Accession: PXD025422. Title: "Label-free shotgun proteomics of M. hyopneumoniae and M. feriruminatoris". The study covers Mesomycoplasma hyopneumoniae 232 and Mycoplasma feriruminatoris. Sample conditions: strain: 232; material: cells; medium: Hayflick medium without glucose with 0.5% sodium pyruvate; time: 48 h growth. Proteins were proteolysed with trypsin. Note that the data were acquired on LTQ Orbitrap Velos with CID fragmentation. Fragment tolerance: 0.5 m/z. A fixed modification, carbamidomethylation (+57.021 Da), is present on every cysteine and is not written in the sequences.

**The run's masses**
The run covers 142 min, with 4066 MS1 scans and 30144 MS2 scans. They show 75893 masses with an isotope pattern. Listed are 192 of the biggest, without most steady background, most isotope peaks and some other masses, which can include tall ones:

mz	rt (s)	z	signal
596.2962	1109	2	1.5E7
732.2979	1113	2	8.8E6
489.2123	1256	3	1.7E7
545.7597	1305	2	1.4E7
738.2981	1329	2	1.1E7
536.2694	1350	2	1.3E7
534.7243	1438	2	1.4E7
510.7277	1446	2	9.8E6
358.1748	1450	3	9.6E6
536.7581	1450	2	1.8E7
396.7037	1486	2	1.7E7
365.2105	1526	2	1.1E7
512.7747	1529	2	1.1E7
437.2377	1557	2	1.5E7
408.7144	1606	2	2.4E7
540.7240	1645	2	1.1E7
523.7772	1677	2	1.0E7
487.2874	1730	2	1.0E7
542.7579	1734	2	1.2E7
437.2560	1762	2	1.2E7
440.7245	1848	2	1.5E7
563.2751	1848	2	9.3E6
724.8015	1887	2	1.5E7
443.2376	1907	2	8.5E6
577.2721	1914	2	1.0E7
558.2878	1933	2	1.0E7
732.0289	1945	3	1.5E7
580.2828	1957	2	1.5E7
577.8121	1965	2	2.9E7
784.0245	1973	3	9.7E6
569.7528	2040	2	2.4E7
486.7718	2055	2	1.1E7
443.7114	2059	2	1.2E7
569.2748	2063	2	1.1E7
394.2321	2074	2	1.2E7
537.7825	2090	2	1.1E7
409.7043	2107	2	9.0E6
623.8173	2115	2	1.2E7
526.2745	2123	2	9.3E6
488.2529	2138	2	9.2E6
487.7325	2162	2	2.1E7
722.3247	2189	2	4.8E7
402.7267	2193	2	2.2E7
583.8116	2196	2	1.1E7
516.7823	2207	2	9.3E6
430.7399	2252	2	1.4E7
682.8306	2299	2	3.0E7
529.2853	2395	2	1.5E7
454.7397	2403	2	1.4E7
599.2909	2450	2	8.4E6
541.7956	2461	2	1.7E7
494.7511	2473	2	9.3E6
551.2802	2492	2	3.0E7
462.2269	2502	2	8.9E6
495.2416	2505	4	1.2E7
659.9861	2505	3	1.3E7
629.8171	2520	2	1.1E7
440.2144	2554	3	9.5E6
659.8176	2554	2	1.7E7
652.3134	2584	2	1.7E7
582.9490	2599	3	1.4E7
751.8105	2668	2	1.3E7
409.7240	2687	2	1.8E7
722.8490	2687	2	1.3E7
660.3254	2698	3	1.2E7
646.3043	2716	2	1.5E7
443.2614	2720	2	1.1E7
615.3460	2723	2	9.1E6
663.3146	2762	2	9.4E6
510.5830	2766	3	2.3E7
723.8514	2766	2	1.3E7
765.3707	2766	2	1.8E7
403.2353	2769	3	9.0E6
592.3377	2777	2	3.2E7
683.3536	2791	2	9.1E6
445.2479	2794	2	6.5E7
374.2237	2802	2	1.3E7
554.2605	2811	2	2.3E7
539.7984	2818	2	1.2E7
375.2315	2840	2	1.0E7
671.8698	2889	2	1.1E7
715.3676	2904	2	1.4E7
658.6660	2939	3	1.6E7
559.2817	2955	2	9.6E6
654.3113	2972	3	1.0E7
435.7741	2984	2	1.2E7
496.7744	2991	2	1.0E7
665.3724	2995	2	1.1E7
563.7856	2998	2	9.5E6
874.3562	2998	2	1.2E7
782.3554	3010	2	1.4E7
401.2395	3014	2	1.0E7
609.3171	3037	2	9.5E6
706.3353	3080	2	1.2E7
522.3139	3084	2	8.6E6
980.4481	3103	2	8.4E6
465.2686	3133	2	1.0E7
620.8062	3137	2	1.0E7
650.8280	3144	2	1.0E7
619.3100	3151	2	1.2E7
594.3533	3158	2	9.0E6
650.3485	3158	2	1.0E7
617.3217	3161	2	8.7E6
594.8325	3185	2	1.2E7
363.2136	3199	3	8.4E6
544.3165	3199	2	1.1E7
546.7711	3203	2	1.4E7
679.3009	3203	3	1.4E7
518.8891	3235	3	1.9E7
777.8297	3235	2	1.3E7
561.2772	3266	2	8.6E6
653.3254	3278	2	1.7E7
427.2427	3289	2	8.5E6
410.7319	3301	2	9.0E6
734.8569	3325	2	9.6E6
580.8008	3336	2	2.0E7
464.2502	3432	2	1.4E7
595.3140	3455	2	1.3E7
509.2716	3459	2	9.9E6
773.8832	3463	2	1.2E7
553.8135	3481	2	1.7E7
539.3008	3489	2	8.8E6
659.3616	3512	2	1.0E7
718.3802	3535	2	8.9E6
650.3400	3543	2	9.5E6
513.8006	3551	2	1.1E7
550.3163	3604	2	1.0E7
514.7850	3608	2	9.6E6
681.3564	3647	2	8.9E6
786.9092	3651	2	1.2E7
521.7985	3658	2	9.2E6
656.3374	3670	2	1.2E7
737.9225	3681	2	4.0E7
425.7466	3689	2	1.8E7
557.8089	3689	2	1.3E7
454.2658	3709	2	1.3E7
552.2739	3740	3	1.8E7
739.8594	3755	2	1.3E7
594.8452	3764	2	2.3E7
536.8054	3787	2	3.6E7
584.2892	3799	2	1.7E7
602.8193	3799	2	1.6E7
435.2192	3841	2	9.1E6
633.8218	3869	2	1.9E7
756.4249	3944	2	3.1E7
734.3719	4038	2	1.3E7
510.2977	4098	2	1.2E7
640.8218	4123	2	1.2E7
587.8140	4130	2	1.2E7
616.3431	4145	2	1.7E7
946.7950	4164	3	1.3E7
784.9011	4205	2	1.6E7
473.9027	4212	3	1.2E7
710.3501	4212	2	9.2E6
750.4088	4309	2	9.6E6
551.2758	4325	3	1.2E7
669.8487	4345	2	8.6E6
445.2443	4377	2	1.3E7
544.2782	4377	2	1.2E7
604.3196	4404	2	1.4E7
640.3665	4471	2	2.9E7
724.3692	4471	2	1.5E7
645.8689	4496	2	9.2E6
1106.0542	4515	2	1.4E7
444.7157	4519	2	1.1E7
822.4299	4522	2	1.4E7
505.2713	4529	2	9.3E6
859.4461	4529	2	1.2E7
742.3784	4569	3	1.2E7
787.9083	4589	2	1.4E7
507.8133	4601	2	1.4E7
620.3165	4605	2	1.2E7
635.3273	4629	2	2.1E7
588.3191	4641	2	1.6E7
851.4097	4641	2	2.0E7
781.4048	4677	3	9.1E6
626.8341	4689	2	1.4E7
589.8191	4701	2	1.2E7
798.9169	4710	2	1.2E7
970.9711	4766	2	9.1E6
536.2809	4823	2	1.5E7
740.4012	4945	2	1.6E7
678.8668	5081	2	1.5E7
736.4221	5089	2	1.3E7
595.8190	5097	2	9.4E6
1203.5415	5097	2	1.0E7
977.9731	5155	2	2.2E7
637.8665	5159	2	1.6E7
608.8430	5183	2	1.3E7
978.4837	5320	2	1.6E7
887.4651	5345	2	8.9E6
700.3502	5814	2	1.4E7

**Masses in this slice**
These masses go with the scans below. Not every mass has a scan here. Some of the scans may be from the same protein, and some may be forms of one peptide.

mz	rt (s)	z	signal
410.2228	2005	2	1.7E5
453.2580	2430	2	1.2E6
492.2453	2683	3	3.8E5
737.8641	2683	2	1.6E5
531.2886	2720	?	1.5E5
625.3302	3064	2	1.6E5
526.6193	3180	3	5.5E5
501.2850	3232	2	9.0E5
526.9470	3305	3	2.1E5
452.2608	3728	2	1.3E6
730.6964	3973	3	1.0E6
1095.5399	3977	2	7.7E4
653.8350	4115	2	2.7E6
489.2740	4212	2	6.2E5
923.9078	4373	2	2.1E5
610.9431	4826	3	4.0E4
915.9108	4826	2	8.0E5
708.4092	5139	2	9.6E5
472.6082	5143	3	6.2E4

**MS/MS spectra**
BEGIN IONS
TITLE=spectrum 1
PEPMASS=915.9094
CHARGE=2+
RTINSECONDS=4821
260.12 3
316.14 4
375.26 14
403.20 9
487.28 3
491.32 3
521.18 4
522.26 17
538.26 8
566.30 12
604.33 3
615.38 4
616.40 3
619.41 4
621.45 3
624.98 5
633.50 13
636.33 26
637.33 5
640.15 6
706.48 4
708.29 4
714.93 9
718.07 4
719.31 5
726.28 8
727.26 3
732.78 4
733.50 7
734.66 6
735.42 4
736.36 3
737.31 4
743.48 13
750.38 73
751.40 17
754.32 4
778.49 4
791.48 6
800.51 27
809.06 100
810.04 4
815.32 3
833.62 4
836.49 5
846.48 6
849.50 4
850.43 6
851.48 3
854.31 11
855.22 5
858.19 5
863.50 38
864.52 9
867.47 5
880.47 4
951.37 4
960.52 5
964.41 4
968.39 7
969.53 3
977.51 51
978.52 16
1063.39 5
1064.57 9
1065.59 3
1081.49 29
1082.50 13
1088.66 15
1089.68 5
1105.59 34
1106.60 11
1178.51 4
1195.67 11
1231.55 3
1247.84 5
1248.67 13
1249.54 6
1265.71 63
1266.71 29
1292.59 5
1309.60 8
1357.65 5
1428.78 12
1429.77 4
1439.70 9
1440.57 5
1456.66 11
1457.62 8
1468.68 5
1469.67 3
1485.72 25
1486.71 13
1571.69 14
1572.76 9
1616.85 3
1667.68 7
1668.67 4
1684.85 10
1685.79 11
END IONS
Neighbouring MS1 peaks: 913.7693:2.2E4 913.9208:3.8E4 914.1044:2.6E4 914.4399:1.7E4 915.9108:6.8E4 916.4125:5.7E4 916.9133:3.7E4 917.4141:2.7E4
Candidates: {"DVMGYCQNLNNFDIK": "almost certain"}
Labelled peaks:
y2: 260.12
y3: 375.26
b4: 403.20
y4: 522.26
a5: 538.26
b5: 566.30
y5-NH3: 619.41
y10^2+: 633.50
y5: 636.33
y5 isotope: 637.33
b6-H2O: 708.29
y11^2+: 714.93
b6: 726.28
b6 isotope: 727.26
y12^2+: 743.48
y6: 750.38
y6 isotope: 751.40
y13^2+: 809.06
b7-H2O: 836.49
y7-NH3: 846.48
b7: 854.31
b7 isotope: 855.22
y7: 863.50
y7 isotope: 864.52
b8-NH3: 951.37
y8-NH3: 960.52
b8: 968.39
b8 isotope: 969.53
y8: 977.51
y8 isotope: 978.52
b9-H2O: 1063.39
b9: 1081.49
b9 isotope: 1082.50
y9-NH3: 1088.66
y9-NH3 isotope: 1089.68
y9: 1105.59
y9 isotope: 1106.60
b10-NH3: 1178.51
b10: 1195.67
y10-NH3: 1248.67
y10-NH3 isotope: 1249.54
y10: 1265.71
y10 isotope: 1266.71
b11-NH3: 1292.59
b11: 1309.60
y11: 1428.78
y11 isotope: 1429.77
b12-NH3: 1439.70
b12-NH3 isotope: 1440.57
b12: 1456.66
b12 isotope: 1457.62
y12-NH3: 1468.68
y12-NH3 isotope: 1469.67
y12: 1485.72
y12 isotope: 1486.71
b13: 1571.69
b13 isotope: 1572.76
y13: 1616.85
b14-NH3: 1667.68
b14-NH3 isotope: 1668.67
b14: 1684.85
b14 isotope: 1685.79

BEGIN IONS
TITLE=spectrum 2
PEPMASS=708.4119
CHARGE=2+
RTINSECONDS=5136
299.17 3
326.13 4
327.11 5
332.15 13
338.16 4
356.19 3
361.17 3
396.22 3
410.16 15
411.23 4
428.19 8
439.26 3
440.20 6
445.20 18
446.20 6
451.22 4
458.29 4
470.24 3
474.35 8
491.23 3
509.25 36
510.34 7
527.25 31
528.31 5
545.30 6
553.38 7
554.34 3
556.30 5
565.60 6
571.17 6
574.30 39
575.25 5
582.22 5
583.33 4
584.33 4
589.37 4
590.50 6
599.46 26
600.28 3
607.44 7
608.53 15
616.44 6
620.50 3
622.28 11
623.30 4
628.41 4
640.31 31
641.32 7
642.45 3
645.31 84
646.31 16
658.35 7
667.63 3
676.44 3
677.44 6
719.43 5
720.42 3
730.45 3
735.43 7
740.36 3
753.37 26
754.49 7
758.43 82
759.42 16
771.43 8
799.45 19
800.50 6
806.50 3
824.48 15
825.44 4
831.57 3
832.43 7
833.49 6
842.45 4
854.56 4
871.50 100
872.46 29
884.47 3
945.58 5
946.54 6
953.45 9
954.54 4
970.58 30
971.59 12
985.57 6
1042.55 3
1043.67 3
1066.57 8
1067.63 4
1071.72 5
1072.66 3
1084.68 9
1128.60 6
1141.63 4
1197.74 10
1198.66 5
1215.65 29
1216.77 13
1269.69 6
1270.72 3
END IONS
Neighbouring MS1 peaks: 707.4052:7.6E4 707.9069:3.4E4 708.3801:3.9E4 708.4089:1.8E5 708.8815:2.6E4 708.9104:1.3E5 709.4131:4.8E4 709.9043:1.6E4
Candidates: {"SISGTVILAELGQK": "almost certain"}
Labelled peaks:
b4-H2O: 327.11
y3: 332.15
y4: 445.20
b6-H2O: 527.25
b6-H2O isotope: 528.31
b6: 545.30
y5: 574.30
y5 isotope: 575.25
y12-H2O^2+: 599.46
y12^2+: 608.53
b7-H2O: 640.31
b7-H2O isotope: 641.32
y6: 645.31
y6 isotope: 646.31
b7: 658.35
y7-H2O: 740.36
b8-H2O: 753.37
b8-H2O isotope: 754.49
y7: 758.43
y7 isotope: 759.42
b8: 771.43
b9-H2O: 824.48
b9-H2O isotope: 825.44
b9: 842.45
y8: 871.50
y8 isotope: 872.46
b10-H2O or y9-NH3: 953.45
y9: 970.58
b11-H2O: 1066.57
b11-H2O isotope: 1067.63
b11: 1084.68
y11: 1128.60
b12: 1141.63
y12-H2O: 1197.74
y12: 1215.65
y12 isotope: 1216.77
b13: 1269.69
b13 isotope: 1270.72

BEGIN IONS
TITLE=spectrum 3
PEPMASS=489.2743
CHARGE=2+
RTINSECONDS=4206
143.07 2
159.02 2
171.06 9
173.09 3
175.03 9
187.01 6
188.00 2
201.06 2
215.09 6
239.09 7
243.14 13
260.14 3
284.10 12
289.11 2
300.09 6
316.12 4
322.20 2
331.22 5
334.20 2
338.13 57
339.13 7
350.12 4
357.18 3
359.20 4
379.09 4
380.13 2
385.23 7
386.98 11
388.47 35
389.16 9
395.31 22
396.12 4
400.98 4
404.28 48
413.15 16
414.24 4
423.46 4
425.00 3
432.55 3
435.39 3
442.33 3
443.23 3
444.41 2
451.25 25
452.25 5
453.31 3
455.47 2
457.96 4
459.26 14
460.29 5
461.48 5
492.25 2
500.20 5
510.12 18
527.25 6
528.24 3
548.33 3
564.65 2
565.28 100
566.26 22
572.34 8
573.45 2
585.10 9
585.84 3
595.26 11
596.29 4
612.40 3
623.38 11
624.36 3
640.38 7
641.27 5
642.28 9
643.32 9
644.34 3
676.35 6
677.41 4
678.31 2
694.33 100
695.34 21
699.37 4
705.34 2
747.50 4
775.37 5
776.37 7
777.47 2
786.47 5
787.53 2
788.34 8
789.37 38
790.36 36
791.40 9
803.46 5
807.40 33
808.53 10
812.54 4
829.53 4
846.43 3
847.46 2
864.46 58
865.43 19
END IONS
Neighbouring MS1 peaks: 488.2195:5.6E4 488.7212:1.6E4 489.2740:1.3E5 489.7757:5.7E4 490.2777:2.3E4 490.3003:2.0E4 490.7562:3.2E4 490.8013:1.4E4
Candidates: {"LGLENLYR": "almost certain"}
Labelled peaks:
a2: 143.07
b2: 171.06
y1: 175.03
b3: 284.10
y2: 338.13
y6-H2O^2+ or b4-H2O: 395.31
y6^2+: 404.28
b4: 413.15
b4 isotope: 414.24
y3: 451.25
y3 isotope: 452.25
b5: 527.25
y4: 565.28
y4 isotope: 566.26
b6-NH3: 623.38
b6-NH3 isotope: 624.36
b6: 640.38
y5-H2O: 676.35
y5: 694.33
y5 isotope: 695.34
b7-NH3: 786.47
b7-NH3 isotope: 787.53
b7: 803.46
y6: 807.40
y6 isotope: 808.53
y7-H2O: 846.43
y7: 864.46
y7 isotope: 865.43

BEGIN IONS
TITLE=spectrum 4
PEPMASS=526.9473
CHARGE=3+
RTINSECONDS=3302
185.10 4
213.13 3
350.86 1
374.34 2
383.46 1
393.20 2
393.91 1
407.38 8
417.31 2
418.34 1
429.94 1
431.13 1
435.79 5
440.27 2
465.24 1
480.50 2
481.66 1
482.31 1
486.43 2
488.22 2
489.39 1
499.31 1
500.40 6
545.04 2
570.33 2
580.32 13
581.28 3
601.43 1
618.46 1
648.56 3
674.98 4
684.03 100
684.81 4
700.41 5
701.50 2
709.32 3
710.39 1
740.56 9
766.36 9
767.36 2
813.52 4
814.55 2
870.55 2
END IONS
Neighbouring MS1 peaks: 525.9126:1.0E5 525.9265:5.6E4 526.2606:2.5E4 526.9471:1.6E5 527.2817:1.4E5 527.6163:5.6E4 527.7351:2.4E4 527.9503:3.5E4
Candidates: {"VIARPYIGEDGNFK": "almost certain"}
Labelled peaks:
a2: 185.10
b2: 213.13
b7^2+: 407.38
b8^2+: 435.79
b9^2+: 500.40
y5: 580.32
y5 isotope: 581.28
y11^2+: 648.56
y12-H2O^2+: 674.98
y12^2+: 684.03
b6: 700.41
b6 isotope: 701.50
y6: 709.32
y6 isotope: 710.39
y13^2+: 740.56
y7: 766.36
y7 isotope: 767.36
b7: 813.52
b7 isotope: 814.55
b8: 870.55

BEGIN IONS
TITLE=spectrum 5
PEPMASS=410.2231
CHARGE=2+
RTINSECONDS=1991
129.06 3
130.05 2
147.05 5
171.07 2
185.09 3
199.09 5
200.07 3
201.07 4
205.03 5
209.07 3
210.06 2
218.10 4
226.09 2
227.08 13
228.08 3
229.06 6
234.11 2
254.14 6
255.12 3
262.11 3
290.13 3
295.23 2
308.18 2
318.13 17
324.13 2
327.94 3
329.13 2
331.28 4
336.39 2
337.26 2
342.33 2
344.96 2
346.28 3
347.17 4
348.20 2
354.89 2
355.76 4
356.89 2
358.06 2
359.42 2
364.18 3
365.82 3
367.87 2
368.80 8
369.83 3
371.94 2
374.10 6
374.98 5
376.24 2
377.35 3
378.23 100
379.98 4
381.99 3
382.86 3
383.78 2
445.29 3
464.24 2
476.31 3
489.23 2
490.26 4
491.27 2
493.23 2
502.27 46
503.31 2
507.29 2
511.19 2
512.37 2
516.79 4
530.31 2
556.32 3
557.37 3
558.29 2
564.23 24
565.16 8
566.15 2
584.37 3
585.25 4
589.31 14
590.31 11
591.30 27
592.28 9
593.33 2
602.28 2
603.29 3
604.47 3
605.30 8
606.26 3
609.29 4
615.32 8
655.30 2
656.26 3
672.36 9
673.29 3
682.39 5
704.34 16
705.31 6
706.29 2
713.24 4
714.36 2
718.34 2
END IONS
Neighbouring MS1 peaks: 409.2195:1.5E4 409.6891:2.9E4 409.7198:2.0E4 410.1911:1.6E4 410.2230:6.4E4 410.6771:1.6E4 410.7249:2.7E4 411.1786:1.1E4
Candidates: {"M(ox)GIGNIAK": "almost certain"}
Labelled peaks:
y1-H2O: 129.06
y1: 147.05
y2-NH3: 201.07
b2: 205.03
y2: 218.10
a3: 290.13
b3: 318.13
y3: 331.28
y4: 445.29
y5: 502.27
y5 isotope: 503.31
b6-NH3: 585.25
b6: 602.28
y6: 615.32
b7-NH3: 656.26
y7: 672.36

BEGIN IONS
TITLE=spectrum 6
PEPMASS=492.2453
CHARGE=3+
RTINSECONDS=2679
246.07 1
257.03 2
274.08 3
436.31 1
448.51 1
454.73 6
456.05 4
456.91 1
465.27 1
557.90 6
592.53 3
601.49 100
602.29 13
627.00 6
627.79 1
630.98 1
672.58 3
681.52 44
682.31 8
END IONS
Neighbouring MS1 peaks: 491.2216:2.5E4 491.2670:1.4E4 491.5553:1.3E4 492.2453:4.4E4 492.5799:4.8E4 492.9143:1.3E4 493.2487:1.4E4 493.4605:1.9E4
Candidates: {"ICSSRPEWNVAR": "almost certain"}
Labelled peaks:
b2: 274.08
y11^3+: 454.73
y9^2+: 557.90
y10^2+: 601.49
y11^2+: 681.52

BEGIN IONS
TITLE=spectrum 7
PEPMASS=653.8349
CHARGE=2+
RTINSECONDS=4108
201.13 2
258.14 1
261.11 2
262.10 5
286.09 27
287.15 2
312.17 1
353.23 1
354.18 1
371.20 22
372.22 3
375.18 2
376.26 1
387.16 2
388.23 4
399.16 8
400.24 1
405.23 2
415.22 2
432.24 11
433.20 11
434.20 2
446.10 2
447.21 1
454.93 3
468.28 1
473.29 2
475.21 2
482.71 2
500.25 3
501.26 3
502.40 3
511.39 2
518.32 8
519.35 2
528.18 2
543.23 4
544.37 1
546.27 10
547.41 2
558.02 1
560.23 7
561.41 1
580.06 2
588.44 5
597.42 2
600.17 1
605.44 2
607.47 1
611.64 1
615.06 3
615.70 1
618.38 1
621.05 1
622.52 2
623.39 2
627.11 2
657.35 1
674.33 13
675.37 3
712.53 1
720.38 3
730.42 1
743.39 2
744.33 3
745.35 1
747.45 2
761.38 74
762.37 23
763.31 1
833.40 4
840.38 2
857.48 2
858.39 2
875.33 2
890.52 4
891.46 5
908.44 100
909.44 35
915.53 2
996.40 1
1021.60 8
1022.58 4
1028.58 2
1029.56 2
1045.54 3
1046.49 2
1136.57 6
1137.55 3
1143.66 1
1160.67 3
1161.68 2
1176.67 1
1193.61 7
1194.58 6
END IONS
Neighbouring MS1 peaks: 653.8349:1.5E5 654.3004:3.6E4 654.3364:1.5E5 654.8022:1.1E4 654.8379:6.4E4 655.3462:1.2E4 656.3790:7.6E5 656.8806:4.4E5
Candidates: {"IGDIFSNQGLDK": "almost certain"}
Labelled peaks:
y2: 262.10
b3: 286.09
a4: 371.20
y3: 375.18
b4: 399.16
b4 isotope: 400.24
y4-NH3: 415.22
y4: 432.24
y9^2+: 511.39
a5: 518.32
b5-H2O: 528.18
y5-NH3: 543.23
y5-NH3 isotope: 544.37
b5: 546.27
b5 isotope: 547.41
y5: 560.23
y5 isotope: 561.41
y11^2+: 597.42
y6: 674.33
y6 isotope: 675.37
y7-H2O: 743.39
y7-NH3: 744.33
y7-NH3 isotope: 745.35
y7: 761.38
y7 isotope: 762.37
b8: 875.33
y8-H2O: 890.52
y8-NH3: 891.46
y8: 908.44
y8 isotope: 909.44
y9: 1021.60
y9 isotope: 1022.58
b10: 1045.54
b10 isotope: 1046.49
y10: 1136.57
y10 isotope: 1137.55
b11: 1160.67
b11 isotope: 1161.68
y11: 1193.61
y11 isotope: 1194.58

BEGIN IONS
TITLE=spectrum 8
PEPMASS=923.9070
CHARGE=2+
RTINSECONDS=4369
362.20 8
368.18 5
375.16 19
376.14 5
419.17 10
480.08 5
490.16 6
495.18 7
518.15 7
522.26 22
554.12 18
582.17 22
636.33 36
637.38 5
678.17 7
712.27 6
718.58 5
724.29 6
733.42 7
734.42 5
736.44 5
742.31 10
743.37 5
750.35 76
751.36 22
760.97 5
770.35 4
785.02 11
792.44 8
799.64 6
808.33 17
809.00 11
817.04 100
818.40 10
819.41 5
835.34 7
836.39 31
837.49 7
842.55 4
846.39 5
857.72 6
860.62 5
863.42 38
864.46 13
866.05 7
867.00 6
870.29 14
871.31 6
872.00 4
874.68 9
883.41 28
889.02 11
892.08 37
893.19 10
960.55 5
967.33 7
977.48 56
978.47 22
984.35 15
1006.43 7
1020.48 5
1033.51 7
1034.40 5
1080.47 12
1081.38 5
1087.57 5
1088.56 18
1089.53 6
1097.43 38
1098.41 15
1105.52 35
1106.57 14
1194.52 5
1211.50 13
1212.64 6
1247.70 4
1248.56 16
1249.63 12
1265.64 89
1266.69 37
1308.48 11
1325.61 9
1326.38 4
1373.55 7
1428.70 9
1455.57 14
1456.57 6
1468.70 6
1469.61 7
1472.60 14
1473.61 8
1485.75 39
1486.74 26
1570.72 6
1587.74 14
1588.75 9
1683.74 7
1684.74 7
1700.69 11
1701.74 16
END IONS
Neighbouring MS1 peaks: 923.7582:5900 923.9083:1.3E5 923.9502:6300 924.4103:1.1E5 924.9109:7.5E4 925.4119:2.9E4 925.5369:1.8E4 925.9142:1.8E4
Against scan 1, this peptide measures about 16.00 Da heavier. Shared peaks include scan 1's y5, y6, y7, y8, y9, y10, y11 and y12. Shifted by that mass: scan 1's b4 to 419.17, b5 to 582.17, b6 to 742.31, b7 to 870.29, b8 to 984.35.
Candidates: {"DVM(ox)GYCQNLNNFDIK": "almost certain"}
Labelled peaks:
b3: 362.20
y3: 375.16
y3 isotope: 376.14
b4: 419.17
y4: 522.26
a5: 554.12
b5: 582.17
y5: 636.33
y5 isotope: 637.38
b6-H2O: 724.29
y6-NH3: 733.42
b6: 742.31
y6: 750.35
y6 isotope: 751.36
y13^2+: 817.04
y7-NH3: 846.39
y7: 863.42
y7 isotope: 864.46
b7: 870.29
b7 isotope: 871.31
y8-NH3: 960.55
b8-NH3: 967.33
y8: 977.48
y8 isotope: 978.47
b8: 984.35
b9-NH3: 1080.47
b9-NH3 isotope: 1081.38
y9-H2O: 1087.57
y9-NH3: 1088.56
y9-NH3 isotope: 1089.53
b9: 1097.43
b9 isotope: 1098.41
y9: 1105.52
y9 isotope: 1106.57
b10-NH3: 1194.52
b10: 1211.50
b10 isotope: 1212.64
y10-H2O: 1247.70
y10-NH3: 1248.56
y10-NH3 isotope: 1249.63
y10: 1265.64
y10 isotope: 1266.69
b11-NH3: 1308.48
b11: 1325.61
y11: 1428.70
b12-NH3: 1455.57
b12-NH3 isotope: 1456.57
y12-NH3: 1468.70
b12: 1472.60
b12 isotope: 1473.61
y12: 1485.75
y12 isotope: 1486.74
b13: 1587.74
b13 isotope: 1588.75
b14-NH3: 1683.74
b14-NH3 isotope: 1684.74
b14: 1700.69

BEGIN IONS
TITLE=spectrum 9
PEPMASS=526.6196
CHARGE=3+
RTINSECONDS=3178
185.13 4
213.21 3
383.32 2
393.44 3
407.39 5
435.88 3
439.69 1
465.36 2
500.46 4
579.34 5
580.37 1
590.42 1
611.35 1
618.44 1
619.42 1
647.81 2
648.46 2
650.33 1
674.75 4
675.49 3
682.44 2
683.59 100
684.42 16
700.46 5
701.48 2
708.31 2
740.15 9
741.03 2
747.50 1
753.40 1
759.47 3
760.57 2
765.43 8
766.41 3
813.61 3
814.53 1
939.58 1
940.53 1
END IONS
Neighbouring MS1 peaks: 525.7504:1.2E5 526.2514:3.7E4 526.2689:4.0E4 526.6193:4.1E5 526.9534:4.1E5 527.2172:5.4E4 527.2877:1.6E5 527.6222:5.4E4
Candidates: {"VIARPYIGENGNFK": "almost certain"}
Labelled peaks:
a2: 185.13
b2: 213.21
b7^2+: 407.39
b8^2+: 435.88
y4: 465.36
b9^2+: 500.46
y5: 579.34
y5 isotope: 580.37
b6-H2O: 682.44
y12^2+: 683.59
b6: 700.46
b6 isotope: 701.48
y13^2+: 740.15
y7: 765.43
y7 isotope: 766.41
b7: 813.61
b7 isotope: 814.53

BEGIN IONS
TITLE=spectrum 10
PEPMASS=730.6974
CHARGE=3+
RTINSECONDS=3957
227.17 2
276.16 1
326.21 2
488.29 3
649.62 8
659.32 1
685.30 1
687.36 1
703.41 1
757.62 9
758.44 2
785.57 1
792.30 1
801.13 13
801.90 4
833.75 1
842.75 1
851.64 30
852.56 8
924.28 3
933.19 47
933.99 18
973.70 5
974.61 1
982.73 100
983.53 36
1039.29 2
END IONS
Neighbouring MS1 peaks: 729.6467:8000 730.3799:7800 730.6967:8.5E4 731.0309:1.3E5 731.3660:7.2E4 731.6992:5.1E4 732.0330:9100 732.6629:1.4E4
Candidates: {"IIVYTSPDSTLQICGHEEK": "highly likely"}
Labelled peaks:
b2: 227.17
y2: 276.16
b3: 326.21
y13^2+: 757.62
y14^2+: 801.13
y15^2+: 851.64
y16^2+: 933.19
y17-H2O^2+: 973.70
y17^2+: 982.73

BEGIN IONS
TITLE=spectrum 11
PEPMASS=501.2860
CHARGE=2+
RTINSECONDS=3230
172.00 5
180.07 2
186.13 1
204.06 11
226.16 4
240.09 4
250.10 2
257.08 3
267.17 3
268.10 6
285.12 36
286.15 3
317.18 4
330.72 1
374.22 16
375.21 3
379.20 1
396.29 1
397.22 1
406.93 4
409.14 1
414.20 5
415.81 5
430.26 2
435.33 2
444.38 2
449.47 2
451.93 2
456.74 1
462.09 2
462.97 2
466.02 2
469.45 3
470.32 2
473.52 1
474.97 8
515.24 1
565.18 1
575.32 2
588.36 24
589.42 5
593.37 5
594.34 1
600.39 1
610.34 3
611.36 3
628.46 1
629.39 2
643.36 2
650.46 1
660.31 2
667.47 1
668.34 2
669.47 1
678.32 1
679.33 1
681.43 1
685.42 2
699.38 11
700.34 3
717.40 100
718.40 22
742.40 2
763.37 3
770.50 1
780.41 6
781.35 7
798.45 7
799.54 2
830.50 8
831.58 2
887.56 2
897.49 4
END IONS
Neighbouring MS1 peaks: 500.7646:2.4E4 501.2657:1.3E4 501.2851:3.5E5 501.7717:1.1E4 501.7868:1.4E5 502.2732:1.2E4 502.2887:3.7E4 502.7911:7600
Candidates: {"NGIETIGIGK": "almost certain"}
Labelled peaks:
b2: 172.00
y2: 204.06
a3: 257.08
b3-H2O: 267.17
b3-NH3: 268.10
b3: 285.12
y3: 317.18
y4: 374.22
y4 isotope: 375.21
b4: 414.20
y8^2+: 415.81
y9^2+: 444.38
y6: 588.36
y6 isotope: 589.42
b6-H2O: 610.34
b7-NH3: 668.34
b7-NH3 isotope: 669.47
b7: 685.42
y7-H2O: 699.38
y7: 717.40
y7 isotope: 718.40
b8-H2O: 780.41
b8-NH3: 781.35
b8: 798.45
b8 isotope: 799.54
y8: 830.50
y8 isotope: 831.58

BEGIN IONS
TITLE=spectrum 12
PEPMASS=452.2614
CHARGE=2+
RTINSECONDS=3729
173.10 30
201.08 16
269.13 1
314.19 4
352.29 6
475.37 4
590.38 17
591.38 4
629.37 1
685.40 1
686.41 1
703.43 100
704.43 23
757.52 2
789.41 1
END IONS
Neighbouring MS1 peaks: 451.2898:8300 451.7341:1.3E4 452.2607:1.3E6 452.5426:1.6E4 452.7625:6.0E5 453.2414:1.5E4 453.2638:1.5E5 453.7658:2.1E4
Candidates: {"SILDSLQK": "almost certain"}
Labelled peaks:
a2: 173.10
b2: 201.08
b3: 314.19
y6^2+: 352.29
y4: 475.37
y5: 590.38
y5 isotope: 591.38
b6: 629.37
y6-H2O: 685.40
y6-NH3: 686.41
y6: 703.43
y6 isotope: 704.43
b7: 757.52

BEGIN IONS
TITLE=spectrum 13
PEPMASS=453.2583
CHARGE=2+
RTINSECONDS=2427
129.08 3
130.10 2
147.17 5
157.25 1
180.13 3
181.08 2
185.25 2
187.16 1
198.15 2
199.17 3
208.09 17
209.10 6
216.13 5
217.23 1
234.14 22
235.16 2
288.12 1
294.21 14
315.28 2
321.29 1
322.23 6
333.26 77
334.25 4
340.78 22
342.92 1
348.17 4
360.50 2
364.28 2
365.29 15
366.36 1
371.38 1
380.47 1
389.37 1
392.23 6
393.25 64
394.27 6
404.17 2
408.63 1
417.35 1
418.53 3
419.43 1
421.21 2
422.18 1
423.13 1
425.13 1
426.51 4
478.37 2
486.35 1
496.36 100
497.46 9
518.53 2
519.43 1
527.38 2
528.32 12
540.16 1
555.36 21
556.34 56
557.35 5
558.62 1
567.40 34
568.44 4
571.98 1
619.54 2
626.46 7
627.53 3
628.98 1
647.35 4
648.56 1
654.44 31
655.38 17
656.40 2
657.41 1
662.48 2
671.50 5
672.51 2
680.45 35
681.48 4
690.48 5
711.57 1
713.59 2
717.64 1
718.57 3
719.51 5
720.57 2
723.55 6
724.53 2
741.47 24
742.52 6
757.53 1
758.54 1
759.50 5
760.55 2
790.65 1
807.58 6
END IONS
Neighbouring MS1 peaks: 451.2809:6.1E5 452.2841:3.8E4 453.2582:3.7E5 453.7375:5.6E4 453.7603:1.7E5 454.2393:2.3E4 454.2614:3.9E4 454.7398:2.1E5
Candidates: {"QPLAYVSK": "almost certain"}
Labelled peaks:
y1-H2O: 129.08
y1: 147.17
b2-H2O: 208.09
y2-H2O: 216.13
y2: 234.14
b3-NH3: 322.23
y3: 333.26
y6^2+: 340.78
b4-H2O: 392.23
b4-NH3: 393.25
b4-NH3 isotope: 394.27
y4: 496.36
y4 isotope: 497.46
b5-H2O: 555.36
b5-NH3: 556.34
b5-NH3 isotope: 557.35
y5: 567.40
y5 isotope: 568.44
b6-H2O: 654.44
y6: 680.45
y6 isotope: 681.48
b7-H2O: 741.47

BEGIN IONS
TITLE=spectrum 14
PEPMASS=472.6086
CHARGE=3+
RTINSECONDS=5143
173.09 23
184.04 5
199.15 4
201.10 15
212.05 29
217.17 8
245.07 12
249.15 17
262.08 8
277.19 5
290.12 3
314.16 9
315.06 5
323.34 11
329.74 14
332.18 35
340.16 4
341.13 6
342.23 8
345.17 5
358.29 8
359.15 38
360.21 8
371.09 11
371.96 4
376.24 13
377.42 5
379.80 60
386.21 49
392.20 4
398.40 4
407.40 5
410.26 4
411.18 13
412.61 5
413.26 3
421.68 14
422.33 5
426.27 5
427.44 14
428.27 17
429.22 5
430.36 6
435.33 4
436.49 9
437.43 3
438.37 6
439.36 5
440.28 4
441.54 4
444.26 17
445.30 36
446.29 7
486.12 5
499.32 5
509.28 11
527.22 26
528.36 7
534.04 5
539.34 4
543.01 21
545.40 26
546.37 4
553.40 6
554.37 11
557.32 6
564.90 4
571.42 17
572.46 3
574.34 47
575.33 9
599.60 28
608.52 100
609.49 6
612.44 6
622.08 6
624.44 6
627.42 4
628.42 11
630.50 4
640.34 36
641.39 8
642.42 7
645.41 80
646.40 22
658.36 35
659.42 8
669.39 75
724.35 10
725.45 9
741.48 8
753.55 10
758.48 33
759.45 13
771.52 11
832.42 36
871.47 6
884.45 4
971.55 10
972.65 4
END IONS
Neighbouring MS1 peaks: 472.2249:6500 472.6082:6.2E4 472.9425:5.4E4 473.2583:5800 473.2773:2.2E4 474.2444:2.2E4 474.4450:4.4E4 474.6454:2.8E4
Same neutral mass as scan 2, at another charge and at about the same time. Shared peaks include scan 2's b8, y3, y4, y5, y6, y7, y8 and y12^2+.
Candidates: {"SISGTVILAELGQK": "almost certain"}
Labelled peaks:
a2 or b4^2+: 173.09
b2: 201.10
y3-H2O: 314.16
y6^2+: 323.34
b7^2+: 329.74
y3: 332.18
b4: 345.17
y7^2+: 379.80
b8^2+: 386.21
b9^2+: 421.68
b5-H2O or y4-NH3: 428.27
y8^2+: 436.49
y4: 445.30
b11^2+: 543.01
b6: 545.40
b6 isotope: 546.37
y5-NH3: 557.32
y11^2+: 564.90
b12^2+: 571.42
y5: 574.34
y5 isotope: 575.33
y12^2+: 608.52
y6-H2O: 627.42
b7-H2O: 640.34
b7-H2O isotope: 641.39
y6: 645.41
y6 isotope: 646.40
b7: 658.36
b7 isotope: 659.42
y7: 758.48
y7 isotope: 759.45
b8: 771.52
y8: 871.47
b10: 971.55
b10 isotope: 972.65

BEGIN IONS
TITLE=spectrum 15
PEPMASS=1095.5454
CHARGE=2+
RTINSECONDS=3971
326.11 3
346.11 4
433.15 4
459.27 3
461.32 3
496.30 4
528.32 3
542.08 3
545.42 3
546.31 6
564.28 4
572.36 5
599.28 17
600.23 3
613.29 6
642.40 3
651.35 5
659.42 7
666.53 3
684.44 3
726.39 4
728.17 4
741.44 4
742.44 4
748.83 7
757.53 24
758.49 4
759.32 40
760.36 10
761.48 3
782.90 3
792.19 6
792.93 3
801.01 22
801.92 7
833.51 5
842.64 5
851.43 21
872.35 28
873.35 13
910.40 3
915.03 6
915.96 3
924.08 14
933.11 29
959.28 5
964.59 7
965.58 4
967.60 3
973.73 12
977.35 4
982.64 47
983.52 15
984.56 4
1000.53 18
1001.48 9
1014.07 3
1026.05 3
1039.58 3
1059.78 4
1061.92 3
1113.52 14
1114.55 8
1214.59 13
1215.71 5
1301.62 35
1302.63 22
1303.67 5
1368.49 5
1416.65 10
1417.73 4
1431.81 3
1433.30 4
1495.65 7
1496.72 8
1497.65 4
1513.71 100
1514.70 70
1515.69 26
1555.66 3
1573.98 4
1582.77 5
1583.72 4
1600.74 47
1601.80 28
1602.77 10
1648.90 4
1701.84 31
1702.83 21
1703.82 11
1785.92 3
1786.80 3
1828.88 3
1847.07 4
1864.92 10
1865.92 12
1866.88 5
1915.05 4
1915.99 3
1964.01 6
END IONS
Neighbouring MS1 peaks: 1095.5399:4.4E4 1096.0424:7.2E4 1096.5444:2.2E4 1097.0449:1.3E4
The same neutral mass as scan 10, in a different charge state and at about the same time. Shared peaks include that scan's b3, y13^2+, y14^2+, y15^2+, y16^2+ and y17^2+.
Candidates: {"IIVYTSPDSTLQICGHEEK": "almost certain"}
Labelled peaks:
b3: 326.11
a4: 461.32
b5-H2O: 572.36
y5: 599.28
y5 isotope: 600.23
y11^2+: 651.35
b6-H2O: 659.42
y13^2+: 757.53
y6: 759.32
y6 isotope: 760.36
y14^2+: 801.01
y15^2+: 851.43
y7: 872.35
y7 isotope: 873.35
y16-H2O^2+: 924.08
y16^2+: 933.11
y17-H2O^2+: 973.73
y17^2+: 982.64
y8: 1000.53
y8 isotope: 1001.48
y9: 1113.52
y9 isotope: 1114.55
y10: 1214.59
y10 isotope: 1215.71
y11: 1301.62
y11 isotope: 1302.63
y12: 1416.65
y12 isotope: 1417.73
b13: 1431.81
y13-H2O: 1495.65
y13-NH3: 1496.72
y13-NH3 isotope: 1497.65
y13: 1513.71
y13 isotope: 1514.70
y14-H2O: 1582.77
y14: 1600.74
y14 isotope: 1601.80
b15: 1648.90
y15: 1701.84
y15 isotope: 1702.83
b16: 1785.92
b16 isotope: 1786.80
y16: 1864.92
y16 isotope: 1865.92
b17: 1915.05
b17 isotope: 1915.99
y17: 1964.01

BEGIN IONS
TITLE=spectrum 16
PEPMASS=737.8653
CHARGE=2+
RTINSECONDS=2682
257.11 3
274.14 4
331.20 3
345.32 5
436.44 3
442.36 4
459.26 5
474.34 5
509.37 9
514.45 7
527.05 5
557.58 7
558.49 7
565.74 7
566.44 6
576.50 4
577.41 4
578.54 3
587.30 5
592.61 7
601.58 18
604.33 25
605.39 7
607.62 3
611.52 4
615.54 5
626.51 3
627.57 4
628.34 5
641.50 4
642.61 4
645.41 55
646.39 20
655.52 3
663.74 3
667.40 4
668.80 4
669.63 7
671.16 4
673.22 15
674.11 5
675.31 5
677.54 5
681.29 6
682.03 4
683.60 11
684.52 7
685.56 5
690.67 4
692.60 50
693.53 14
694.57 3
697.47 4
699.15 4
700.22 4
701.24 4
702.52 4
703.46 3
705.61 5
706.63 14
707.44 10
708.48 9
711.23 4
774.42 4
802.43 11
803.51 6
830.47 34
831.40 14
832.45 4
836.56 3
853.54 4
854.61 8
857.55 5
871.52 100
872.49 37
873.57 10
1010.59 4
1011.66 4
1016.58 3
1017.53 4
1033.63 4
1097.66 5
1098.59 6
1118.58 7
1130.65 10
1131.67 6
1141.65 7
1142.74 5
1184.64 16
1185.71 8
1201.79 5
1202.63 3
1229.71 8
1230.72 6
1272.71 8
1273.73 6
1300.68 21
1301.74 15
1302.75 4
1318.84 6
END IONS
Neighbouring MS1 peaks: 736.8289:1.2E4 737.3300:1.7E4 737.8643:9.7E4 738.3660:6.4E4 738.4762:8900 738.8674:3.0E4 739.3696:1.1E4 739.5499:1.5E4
Candidates: {"ICSSRPEWNVAR": "almost certain"}
Labelled peaks:
b2: 274.14
y3: 345.32
y4-NH3: 442.36
y4: 459.26
b5-NH3: 587.30
y10^2+: 601.58
b5: 604.33
b5 isotope: 605.39
y5-NH3: 628.34
y5: 645.41
y5 isotope: 646.39
y6: 774.42
a7: 802.43
b7: 830.47
b7 isotope: 831.40
y7-H2O: 853.54
y7: 871.52
y7 isotope: 872.49
y8-NH3: 1010.59
b8: 1016.58
y9-NH3: 1097.66
b9: 1130.65
b9 isotope: 1131.67
y10-NH3: 1184.64
y10-NH3 isotope: 1185.71
b10: 1229.71
b10 isotope: 1230.72
a11: 1272.71
b11: 1300.68
b11 isotope: 1301.74

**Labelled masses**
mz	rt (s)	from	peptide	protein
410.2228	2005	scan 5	M(ox)GIGNIAK	DeoB
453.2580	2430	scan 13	QPLAYVSK	DeoB
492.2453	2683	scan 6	ICSSRPEWNVAR	DeoB
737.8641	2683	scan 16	ICSSRPEWNVAR	DeoB
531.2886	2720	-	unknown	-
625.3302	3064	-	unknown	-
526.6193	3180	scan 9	VIARPYIGENGNFK	DeoB
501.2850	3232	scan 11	NGIETIGIGK	DeoB
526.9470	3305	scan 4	VIARPYIGEDGNFK	DeoB (or a close relative)
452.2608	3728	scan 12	SILDSLQK	DeoB
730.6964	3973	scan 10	IIVYTSPDSTLQICGHEEK	DeoB
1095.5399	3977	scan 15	IIVYTSPDSTLQICGHEEK	DeoB
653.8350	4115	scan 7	IGDIFSNQGLDK	DeoB
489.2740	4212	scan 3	LGLENLYR	DeoB
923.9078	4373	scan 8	DVM(ox)GYCQNLNNFDIK	DeoB
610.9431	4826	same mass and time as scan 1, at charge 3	DVMGYCQNLNNFDIK	DeoB
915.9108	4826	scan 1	DVMGYCQNLNNFDIK	DeoB
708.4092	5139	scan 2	SISGTVILAELGQK	DeoB
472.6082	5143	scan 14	SISGTVILAELGQK	DeoB

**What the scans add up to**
- Scans 1, 2, 3, 4, 5, 6, 7, 8, 9, 10, 11, 12, 13, 14, 15 and 16: 12 peptides of Phosphopentomutase (DeoB, Q601I1, Mesomycoplasma hyopneumoniae). These scans cover residues 98-105, 115-122, 177-190, 197-223, 231-256, 271-300 and 343-357 of its 443 residues. 1 of the peptides could also come from a close relative.